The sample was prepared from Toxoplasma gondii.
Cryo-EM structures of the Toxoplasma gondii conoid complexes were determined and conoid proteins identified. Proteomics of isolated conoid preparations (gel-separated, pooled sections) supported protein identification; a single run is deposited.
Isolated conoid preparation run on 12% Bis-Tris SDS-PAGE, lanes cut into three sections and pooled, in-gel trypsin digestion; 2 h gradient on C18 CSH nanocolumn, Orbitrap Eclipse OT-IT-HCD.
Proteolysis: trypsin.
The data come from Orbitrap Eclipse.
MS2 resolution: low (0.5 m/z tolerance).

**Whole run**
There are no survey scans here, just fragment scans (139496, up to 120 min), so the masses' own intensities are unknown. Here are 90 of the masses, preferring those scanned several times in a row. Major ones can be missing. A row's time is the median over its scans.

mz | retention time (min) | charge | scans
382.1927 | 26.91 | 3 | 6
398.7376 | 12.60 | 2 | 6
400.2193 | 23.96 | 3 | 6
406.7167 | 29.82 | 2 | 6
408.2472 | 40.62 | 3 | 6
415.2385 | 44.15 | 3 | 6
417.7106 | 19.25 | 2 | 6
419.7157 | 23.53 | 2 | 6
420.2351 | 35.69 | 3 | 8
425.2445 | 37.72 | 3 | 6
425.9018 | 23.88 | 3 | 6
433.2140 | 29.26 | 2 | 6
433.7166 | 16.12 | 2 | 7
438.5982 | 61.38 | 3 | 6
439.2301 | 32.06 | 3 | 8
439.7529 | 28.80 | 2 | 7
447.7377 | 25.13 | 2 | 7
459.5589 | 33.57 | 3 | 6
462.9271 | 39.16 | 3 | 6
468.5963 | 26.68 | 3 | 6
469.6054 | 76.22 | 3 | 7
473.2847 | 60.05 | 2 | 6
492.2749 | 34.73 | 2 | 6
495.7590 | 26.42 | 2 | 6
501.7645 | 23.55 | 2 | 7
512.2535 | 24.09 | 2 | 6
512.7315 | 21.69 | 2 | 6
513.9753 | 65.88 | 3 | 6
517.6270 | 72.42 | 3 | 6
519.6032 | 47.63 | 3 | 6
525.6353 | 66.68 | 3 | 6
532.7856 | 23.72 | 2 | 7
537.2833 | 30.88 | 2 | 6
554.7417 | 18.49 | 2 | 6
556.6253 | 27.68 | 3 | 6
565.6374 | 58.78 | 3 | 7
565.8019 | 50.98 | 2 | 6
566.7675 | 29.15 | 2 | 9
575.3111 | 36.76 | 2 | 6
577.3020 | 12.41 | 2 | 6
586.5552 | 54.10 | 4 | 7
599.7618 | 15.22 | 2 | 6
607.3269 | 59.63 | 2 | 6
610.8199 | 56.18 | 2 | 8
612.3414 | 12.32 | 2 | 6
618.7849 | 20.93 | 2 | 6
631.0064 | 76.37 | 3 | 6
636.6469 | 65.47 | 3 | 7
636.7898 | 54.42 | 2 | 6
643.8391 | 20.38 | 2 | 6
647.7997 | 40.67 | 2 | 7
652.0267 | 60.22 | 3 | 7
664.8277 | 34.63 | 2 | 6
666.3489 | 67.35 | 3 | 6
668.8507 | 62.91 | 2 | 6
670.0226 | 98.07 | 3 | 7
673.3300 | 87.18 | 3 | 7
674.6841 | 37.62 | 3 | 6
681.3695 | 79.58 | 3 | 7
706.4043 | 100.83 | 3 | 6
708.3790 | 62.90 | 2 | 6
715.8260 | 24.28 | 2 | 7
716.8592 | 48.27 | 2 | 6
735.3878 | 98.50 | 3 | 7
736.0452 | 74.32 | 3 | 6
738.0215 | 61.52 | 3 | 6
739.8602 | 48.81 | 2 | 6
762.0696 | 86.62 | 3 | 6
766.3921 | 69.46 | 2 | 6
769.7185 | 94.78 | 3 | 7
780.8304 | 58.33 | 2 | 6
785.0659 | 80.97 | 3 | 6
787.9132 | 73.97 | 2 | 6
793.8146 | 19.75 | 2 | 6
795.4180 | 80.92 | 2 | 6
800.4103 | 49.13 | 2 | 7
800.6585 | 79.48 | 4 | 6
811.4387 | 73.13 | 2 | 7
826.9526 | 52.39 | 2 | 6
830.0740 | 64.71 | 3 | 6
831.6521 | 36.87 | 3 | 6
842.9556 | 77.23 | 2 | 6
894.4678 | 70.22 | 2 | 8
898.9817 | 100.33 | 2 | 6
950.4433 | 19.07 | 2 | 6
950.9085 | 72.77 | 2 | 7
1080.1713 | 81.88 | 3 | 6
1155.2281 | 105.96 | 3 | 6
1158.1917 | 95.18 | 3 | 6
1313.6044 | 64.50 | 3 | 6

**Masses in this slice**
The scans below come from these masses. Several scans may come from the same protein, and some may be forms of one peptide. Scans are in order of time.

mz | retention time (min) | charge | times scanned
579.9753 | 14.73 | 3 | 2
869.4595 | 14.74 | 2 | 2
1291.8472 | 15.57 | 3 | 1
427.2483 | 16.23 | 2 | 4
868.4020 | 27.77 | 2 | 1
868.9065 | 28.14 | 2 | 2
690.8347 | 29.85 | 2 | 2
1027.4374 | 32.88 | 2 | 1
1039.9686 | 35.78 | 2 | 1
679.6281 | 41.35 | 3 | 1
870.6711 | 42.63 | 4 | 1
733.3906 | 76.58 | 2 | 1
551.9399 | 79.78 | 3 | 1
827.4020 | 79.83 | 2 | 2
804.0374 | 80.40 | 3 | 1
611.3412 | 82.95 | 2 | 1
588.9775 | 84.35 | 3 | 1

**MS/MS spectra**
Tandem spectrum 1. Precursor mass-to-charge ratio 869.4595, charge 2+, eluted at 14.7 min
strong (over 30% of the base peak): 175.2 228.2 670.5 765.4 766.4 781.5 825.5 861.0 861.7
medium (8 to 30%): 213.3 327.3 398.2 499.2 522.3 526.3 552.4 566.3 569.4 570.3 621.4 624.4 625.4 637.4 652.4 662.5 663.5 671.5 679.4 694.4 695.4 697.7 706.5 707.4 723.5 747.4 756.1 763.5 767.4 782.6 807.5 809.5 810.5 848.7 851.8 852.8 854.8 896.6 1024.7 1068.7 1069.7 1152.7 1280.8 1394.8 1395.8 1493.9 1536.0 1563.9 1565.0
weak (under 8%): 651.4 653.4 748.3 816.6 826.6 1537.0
Possible identities:
#1 VQVNQQQSRPNANVR - 99%
Peak identities:
175.2,y1
228.2,b2
327.3,b3
552.4,b5-NH3
569.4,b5
652.4,y6-H2O
670.5,y6
671.5,y6 isotope
679.4,b6-H2O
706.5,y12++
756.1,y13++
807.5,b7-H2O
809.5,y7-NH3
810.5,y7-NH3 isotope
825.5,b7
896.6,y8-NH3
1068.7,b9
1069.7,b9 isotope
1563.9,b14
1565.0,b14 isotope

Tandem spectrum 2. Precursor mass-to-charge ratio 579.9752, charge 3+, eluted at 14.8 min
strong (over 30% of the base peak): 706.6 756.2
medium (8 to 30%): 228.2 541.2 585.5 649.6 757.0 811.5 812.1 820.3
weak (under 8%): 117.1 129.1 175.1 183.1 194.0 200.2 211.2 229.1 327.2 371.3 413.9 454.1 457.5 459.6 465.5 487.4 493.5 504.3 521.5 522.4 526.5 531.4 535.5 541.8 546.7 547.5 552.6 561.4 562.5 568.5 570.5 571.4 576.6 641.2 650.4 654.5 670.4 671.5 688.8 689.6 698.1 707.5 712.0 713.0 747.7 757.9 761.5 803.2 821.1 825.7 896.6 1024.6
The same neutral mass as scan 1, in a different charge state and at about the same time. Shared peaks include scan 1's b2, y1, y6, y12++ and y13++.
Possible identities:
#1 VQVNQQQSRPNANVR - 99%
Peak identities:
175.1,y1
200.2,a2
211.2,b2-NH3
228.2,b2
457.5,y8++
521.5,y9++
541.2,y14-H2O+++ or a5
585.5,y10++
649.6,y11++
670.4,y6
671.5,y6 isotope
706.6,y12++
756.2,y13++
820.3,y14++

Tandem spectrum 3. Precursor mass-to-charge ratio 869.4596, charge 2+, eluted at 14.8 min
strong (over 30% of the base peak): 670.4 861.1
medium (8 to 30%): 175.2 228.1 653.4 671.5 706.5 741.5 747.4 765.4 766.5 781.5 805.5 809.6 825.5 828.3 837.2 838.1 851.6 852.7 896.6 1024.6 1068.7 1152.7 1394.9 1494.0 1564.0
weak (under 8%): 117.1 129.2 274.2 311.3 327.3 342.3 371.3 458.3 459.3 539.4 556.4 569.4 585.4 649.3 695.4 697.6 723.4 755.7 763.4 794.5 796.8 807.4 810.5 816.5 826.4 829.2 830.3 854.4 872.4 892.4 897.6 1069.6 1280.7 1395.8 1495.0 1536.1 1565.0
The same precursor as scan 1 and at about the same time. The peaks in common include that scan's b3, b5, b7, b9, b14, y1, y6 and y12++.
Possible identities:
#1 VQVNQQQSRPNANVR - 99%
Peak identities:
175.2,y1
228.1,b2
274.2,y2
327.3,b3
371.3,y3-NH3
459.3,y4
556.4,y5-NH3
569.4,b5
585.4,y10++
649.3,y11++
653.4,y6-NH3
670.4,y6
671.5,y6 isotope
706.5,y12++
807.4,b7-H2O
809.6,y7-NH3
810.5,y7-NH3 isotope
825.5,b7
896.6,y8-NH3
897.6,y8-NH3 isotope
1024.6,y9-NH3
1068.7,b9
1069.6,b9 isotope
1152.7,y10-NH3
1280.7,y11-NH3
1564.0,b14
1565.0,b14 isotope

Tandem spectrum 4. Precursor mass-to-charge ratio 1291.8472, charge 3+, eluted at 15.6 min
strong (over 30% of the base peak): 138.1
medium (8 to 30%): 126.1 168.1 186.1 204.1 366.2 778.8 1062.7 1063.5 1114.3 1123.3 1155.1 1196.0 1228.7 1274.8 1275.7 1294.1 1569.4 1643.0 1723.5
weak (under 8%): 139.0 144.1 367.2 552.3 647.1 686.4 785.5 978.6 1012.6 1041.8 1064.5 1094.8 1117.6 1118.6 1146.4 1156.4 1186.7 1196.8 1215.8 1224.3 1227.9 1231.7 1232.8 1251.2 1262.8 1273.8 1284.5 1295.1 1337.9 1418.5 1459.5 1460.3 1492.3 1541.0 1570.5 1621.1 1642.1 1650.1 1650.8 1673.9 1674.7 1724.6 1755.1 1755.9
Possible identities: not identified

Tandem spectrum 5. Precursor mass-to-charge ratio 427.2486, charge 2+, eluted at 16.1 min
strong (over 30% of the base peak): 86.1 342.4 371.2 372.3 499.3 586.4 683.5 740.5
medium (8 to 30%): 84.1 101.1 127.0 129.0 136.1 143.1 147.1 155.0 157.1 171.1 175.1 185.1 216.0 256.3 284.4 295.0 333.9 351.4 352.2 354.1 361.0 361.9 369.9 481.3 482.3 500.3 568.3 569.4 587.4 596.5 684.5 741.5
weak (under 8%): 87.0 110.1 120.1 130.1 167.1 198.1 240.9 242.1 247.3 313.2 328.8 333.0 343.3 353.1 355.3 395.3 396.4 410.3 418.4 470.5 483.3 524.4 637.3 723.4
Possible identities:
#1 LGPSQPVR - 99%
Peak identities:
143.1,a2
157.1,y1-H2O
171.1,b2
175.1,y1
256.3,y2-H2O
342.4,y6++
371.2,y3
372.3,y3 isotope
418.4,precursor-H2O++
482.3,y4-NH3
483.3,b5
499.3,y4
500.3,y4 isotope
568.3,y5-H2O
569.4,y5-NH3
586.4,y5
587.4,y5 isotope
683.5,y6
684.5,y6 isotope
723.4,y7-NH3
740.5,y7
741.5,y7 isotope

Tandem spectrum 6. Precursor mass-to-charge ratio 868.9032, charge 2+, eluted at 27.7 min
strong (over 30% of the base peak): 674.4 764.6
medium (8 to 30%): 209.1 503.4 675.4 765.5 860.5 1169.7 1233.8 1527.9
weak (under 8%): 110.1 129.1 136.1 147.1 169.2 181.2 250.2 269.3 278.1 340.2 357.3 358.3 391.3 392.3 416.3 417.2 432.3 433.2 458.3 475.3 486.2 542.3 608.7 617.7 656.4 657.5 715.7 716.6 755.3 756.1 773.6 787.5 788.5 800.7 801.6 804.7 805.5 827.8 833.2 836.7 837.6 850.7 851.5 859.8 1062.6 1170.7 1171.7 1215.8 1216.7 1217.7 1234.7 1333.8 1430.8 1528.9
Possible identities:
#1 APGNYPEM[+15.9949]SVPGSAGSAK as its M+1 isotope - 99%
Peak identities:
129.1,y1-H2O
136.1,Y immonium
147.1,y1
169.2,b2
209.1,b3-NH3
340.2,b4
416.3,y5-NH3
475.3,a5
486.2,b5-NH3
503.4,b5
656.4,y8-H2O
657.5,y8-NH3
674.4,y8
675.4,y8 isotope
756.1,y15++
773.6,y9
833.2,y17++
860.5,y10
1062.6,b10
1215.8,y13-H2O
1233.8,y13
1234.7,y13 isotope

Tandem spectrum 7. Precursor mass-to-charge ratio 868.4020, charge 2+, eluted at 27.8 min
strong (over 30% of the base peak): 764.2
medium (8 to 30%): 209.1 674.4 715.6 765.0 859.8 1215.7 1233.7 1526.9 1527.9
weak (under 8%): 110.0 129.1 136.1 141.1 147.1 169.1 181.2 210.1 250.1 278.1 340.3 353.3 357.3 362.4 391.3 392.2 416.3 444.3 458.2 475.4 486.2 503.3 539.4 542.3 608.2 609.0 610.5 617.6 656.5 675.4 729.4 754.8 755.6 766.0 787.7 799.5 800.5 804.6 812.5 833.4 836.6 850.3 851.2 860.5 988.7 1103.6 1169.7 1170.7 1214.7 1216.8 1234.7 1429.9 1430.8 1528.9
Possible identities:
#1 APGNYPEM[+15.9949]SVPGSAGSAK - 99%
Peak identities:
129.1,y1-H2O
136.1,Y immonium
141.1,a2
147.1,y1
169.1,b2
209.1,b3-NH3
340.3,b4
362.4,y4
416.3,y5-NH3
475.4,a5
486.2,b5-NH3
617.6,y13++
656.5,y8-H2O
674.4,y8
675.4,y8 isotope
729.4,b7
755.6,y9-H2O
859.8,precursor-H2O++
1215.7,y13-H2O
1233.7,y13
1234.7,y13 isotope

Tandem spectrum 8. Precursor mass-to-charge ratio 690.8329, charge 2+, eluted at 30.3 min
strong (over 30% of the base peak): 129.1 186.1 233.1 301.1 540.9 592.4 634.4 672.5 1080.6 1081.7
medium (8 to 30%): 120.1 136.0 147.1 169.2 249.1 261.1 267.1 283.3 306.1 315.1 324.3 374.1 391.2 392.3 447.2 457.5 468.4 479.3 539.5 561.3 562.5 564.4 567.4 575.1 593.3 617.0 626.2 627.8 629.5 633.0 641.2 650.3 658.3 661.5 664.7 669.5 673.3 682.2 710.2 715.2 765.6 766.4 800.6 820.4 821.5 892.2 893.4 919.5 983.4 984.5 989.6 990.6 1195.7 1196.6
Possible identities:
#1 GKDPYEVLGC[+57.0215]SR - 99%
Peak identities:
136.0,Y immonium
169.2,b2-NH3
186.1,b2
283.3,b3-H2O
301.1,b3
479.3,y4
540.9,y9++
561.3,b5
592.4,y5
593.3,y5 isotope
672.5,b6-H2O
682.2,precursor-H2O++
820.4,y7
821.5,y7 isotope
983.4,y8
1080.6,y9
1081.7,y9 isotope
1195.7,y10
1196.6,y10 isotope

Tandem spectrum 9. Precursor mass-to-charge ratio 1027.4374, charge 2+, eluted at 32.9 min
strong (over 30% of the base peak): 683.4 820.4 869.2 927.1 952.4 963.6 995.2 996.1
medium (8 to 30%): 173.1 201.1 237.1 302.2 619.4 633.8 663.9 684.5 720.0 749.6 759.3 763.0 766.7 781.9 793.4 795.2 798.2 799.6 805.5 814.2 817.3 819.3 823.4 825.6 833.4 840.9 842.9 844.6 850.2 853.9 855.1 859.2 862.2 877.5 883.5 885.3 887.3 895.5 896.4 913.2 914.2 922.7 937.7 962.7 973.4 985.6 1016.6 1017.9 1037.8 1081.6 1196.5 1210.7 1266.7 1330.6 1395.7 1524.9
Possible identities:
#1 TVTYEEGKEFADSC[+57.0215]NM[+15.9949]R as its M+1 isotope - 99%
Peak identities:
173.1,a2
201.1,b2
302.2,b3
683.4,y5
684.5,y5 isotope
795.2,y13++
798.2,y6
869.2,y7
927.1,y15++
1016.6,y8
1017.9,precursor-H2O++
1330.6,y11

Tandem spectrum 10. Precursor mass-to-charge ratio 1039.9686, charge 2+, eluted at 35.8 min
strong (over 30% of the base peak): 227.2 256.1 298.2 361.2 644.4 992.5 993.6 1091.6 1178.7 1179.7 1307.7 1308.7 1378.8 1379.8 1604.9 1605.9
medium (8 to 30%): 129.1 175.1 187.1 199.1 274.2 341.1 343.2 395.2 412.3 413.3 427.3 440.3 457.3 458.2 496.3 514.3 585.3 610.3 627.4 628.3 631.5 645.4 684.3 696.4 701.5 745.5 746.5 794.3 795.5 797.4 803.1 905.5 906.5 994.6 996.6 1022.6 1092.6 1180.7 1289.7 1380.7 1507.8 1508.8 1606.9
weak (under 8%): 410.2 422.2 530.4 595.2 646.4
Possible identities:
#1 SSVSNPEAESVSC[+57.0215]TPGESVR - 98%
Peak identities:
175.1,b2 or y1
256.1,b3-H2O or y2-H2O
274.2,b3 or y2
343.2,b4-H2O
361.2,b4 or y3
457.3,b5-H2O
530.4,y5-NH3
627.4,y6-NH3
644.4,y6
645.4,y6 isotope
684.3,b7-NH3
701.5,b7
745.5,y7
746.5,y7 isotope
803.1,y15++
905.5,y8
906.5,y8 isotope
992.5,y9
993.6,y9 isotope
996.6,y19++
1091.6,y10
1092.6,y10 isotope
1178.7,y11
1179.7,y11 isotope
1289.7,y12-H2O
1307.7,y12
1308.7,y12 isotope
1378.8,y13
1379.8,y13 isotope
1507.8,y14
1508.8,y14 isotope
1604.9,y15
1605.9,y15 isotope

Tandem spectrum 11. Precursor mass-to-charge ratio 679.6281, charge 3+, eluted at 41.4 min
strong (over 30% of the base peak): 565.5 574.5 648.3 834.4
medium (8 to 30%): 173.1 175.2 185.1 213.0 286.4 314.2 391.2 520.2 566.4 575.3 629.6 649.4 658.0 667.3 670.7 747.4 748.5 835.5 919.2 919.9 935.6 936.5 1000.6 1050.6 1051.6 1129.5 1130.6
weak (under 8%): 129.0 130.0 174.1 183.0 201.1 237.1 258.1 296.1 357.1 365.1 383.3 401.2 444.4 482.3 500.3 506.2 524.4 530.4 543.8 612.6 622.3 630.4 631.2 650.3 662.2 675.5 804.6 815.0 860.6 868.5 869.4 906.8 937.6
Possible identities:
#1 TVTYEEGKEFADSC[+57.0215]NMR - 99%
Peak identities:
173.1,a2
175.2,y1
201.1,b2
565.5,y9++
629.6,y10++
658.0,y11++
667.3,y5
868.5,y14++
919.2,y15++
1000.6,y8
1129.5,y9

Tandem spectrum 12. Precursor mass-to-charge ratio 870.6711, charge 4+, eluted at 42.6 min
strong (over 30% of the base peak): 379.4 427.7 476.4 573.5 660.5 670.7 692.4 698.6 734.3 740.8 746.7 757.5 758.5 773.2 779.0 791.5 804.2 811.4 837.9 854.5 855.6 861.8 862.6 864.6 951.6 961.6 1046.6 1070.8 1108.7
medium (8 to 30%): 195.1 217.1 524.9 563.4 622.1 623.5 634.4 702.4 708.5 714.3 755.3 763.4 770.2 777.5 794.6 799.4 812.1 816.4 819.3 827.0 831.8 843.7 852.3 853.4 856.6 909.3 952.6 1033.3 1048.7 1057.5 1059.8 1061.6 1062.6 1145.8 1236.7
Possible identities:
#1 SETSLNDSETNADADQRHPAPPPPPPPPPPPPR as its M+1 isotope - 80%
Peak identities:
217.1,b2
379.4,y7++
476.4,y9++
524.9,y10++
563.4,y5
573.5,y11++
622.1,y12++
660.5,y6
670.7,y13++
714.3,b20+++
746.7,b21+++
757.5,y7
758.5,y7 isotope
779.0,b22+++
811.4,b23+++
816.4,b8-H2O
843.7,b24+++
854.5,y8
855.6,y8 isotope
951.6,y9
1048.7,y10
1061.6,b20-H2O++
1070.8,b20++
1145.8,y11

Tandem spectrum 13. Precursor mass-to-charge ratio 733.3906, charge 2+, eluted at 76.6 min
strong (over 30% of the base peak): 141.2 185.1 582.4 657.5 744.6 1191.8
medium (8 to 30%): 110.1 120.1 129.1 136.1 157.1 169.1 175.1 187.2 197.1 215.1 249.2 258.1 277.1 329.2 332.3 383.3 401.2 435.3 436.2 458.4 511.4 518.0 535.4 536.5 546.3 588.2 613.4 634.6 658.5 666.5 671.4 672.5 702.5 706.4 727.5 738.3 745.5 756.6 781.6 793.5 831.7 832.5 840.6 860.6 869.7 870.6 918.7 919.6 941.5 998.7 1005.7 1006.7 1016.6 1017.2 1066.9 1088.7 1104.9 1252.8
Possible identities:
#1 ALEM[+15.9949]SSSPLVFLR - 90%
Peak identities:
120.1,F immonium
157.1,a2 or y1-H2O
175.1,y1
185.1,b2
435.3,y3
727.5,y6-NH3
744.6,y6
745.5,y6 isotope
831.7,y7
832.5,y7 isotope
918.7,y8
1005.7,y9
1006.7,y9 isotope

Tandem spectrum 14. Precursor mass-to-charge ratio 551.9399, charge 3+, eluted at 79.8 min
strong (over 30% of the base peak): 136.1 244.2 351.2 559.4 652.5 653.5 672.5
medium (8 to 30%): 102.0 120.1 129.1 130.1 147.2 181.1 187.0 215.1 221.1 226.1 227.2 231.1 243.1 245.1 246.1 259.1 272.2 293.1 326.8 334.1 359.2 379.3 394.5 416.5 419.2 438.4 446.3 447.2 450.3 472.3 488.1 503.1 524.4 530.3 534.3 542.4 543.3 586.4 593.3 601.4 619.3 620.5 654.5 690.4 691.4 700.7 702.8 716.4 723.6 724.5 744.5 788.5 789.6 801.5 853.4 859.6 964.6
Possible identities:
#1 M[+15.9949]ADITAAYELLSDPK - 99%
Peak identities:
120.1,a1
136.1,Y immonium
147.2,y1
244.2,y2
334.1,b3
359.2,y3
446.3,y4
530.3,b5-H2O
559.4,y5
601.4,b6-H2O
619.3,b6
672.5,y6
690.4,b7
801.5,y7
853.4,b8
964.6,y8

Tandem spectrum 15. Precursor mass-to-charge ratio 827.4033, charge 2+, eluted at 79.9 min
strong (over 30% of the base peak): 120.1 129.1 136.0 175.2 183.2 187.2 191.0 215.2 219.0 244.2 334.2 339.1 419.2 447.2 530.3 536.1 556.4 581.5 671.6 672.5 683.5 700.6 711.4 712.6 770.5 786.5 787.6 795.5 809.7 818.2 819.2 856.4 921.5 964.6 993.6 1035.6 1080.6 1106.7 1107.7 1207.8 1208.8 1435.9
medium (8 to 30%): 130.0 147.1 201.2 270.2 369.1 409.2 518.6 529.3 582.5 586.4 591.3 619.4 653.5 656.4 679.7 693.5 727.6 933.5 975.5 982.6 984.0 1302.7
The same neutral mass as scan 14, in a different charge state and at about the same time. The peaks in common include scan 14's b3, b6, y1, y2 and y8.
Possible identities:
#1 M[+15.9949]ADITAAYELLSDPK - 99%
Peak identities:
120.1,a1
129.1,y1-H2O
136.0,Y immonium
147.1,y1
191.0,a2
201.2,b2-H2O
219.0,b2
244.2,y2
334.2,b3
447.2,b4
518.6,y9++
530.3,b5-H2O
591.3,a6
619.4,b6
818.2,precursor-H2O++
964.6,y8
982.6,b9
1035.6,y9
1106.7,y10
1107.7,y10 isotope
1207.8,y11
1208.8,y11 isotope
1302.7,y12-H2O
1435.9,y13

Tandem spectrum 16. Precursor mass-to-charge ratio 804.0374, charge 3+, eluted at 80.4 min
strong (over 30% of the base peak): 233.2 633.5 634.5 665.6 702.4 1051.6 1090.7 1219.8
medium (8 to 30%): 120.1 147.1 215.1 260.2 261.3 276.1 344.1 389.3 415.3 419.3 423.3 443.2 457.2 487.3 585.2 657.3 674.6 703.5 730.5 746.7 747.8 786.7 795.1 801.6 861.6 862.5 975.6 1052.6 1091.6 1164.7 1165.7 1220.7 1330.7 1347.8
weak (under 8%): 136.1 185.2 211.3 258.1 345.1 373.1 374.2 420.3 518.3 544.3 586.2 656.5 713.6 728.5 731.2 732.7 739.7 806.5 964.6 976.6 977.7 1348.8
Possible identities: no reliable match

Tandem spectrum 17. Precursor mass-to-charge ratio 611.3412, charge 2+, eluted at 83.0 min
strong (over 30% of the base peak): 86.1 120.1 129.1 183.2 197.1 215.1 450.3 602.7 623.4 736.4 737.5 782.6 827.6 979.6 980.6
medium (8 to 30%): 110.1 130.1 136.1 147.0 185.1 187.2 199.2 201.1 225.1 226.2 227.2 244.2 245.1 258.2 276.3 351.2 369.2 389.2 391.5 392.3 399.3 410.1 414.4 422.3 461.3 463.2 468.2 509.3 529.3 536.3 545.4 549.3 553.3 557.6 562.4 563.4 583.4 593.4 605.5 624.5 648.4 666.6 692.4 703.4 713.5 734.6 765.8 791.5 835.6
Possible identities:
#1 EIGSVISFLEK - 99%
Peak identities:
86.1,L/I immonium
120.1,F immonium
147.0,y1
215.1,a2
225.1,b2-H2O
258.2,y2-H2O
276.3,y2
369.2,b4-H2O
389.2,y3
468.2,b5-H2O
536.3,y4
602.7,precursor-H2O++
623.4,y5
624.5,y5 isotope
736.4,y6
737.5,y6 isotope
835.6,y7
979.6,y9
980.6,y9 isotope

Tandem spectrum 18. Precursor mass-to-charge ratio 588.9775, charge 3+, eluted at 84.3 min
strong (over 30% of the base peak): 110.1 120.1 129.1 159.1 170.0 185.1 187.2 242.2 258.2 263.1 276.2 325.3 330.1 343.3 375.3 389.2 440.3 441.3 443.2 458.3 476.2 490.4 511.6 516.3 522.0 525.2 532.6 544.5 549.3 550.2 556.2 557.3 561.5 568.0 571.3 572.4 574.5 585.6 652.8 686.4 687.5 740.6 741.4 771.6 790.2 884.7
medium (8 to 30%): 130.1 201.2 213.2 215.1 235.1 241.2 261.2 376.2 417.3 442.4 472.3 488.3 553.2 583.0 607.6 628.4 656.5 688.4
Possible identities:
#1 WVDDDIHIDVPLSIK - 99%
Peak identities:
110.1,H immonium
129.1,y1-H2O
159.1,W immonium
201.2,b3++
242.2,y2-H2O
258.2,a2
417.3,y11+++
441.3,b7++
511.6,y9++
516.3,b4
568.0,y10++
583.0,precursor-H2O+++
656.5,y6
740.6,y13++
771.6,y7
790.2,y14++
884.7,y8

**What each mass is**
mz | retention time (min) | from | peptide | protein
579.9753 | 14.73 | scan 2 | VQVNQQQSRPNANVR | Small GTP binding protein rab1a, putative (A0A125YLS2)
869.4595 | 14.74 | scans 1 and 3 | VQVNQQQSRPNANVR | Small GTP binding protein rab1a, putative (A0A125YLS2)
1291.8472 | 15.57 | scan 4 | unknown | -
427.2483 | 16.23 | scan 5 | LGPSQPVR | Small GTP binding protein rab1a, putative (A0A125YLS2)
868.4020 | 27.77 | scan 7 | APGNYPEM[+15.9949]SVPGSAGSAK | Nucleoside transporter protein (A0A125YYW5)
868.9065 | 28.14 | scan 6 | APGNYPEM[+15.9949]SVPGSAGSAK as its M+1 isotope | Nucleoside transporter protein (A0A125YYW5)
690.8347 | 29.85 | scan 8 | GKDPYEVLGC[+57.0215]SR | DnaJ C terminal region domain-containing protein (A0A7J6KGS0)
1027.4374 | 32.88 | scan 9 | TVTYEEGKEFADSC[+57.0215]NM[+15.9949]R as its M+1 isotope | Small GTP binding protein rab1a, putative (A0A125YLS2)
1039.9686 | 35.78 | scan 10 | SSVSNPEAESVSC[+57.0215]TPGESVR | DnaJ C terminal region domain-containing protein (A0A7J6KGS0)
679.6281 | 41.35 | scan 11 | TVTYEEGKEFADSC[+57.0215]NMR | Small GTP binding protein rab1a, putative (A0A125YLS2)
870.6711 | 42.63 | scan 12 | SETSLNDSETNADADQRHPAPPPPPPPPPPPPR as its M+1 isotope (uncertain) | DnaJ C terminal region domain-containing protein (A0A7J6KGS0), if the peptide is right
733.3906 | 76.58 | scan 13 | ALEM[+15.9949]SSSPLVFLR | Uncharacterized protein (S8G7X8)
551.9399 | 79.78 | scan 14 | M[+15.9949]ADITAAYELLSDPK | DnaJ C terminal region domain-containing protein (A0A7J6KGS0)
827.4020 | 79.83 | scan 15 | M[+15.9949]ADITAAYELLSDPK | DnaJ C terminal region domain-containing protein (A0A7J6KGS0)
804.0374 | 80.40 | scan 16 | unknown | -
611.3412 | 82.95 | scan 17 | EIGSVISFLEK | Uncharacterized protein (S8G7X8)
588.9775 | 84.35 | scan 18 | WVDDDIHIDVPLSIK | DnaJ C terminal region domain-containing protein (A0A7J6KGS0)

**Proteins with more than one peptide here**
- Scans 1, 2, 3, 5, 9 and 11: 3 peptides of Small GTP binding protein rab1a, putative (TGME49_214770, A0A125YLS2). These scans cover residues 130-146 and 173-195 of its 202 residues.
- Scans 8, 10, 14, 15 and 18: 4 peptides of DnaJ C terminal region domain-containing protein (TGRH88_022880, A0A7J6KGS0). These scans cover residues 976-987, 1019-1033, 1257-1271 and 1448-1467 of its 1519 residues. Scan 12 may belong here too.
- Scans 13 and 17: 2 peptides of Uncharacterized protein (TGME49_288040, S8G7X8). These scans cover residues 297-309 and 469-479 of its 1290 residues.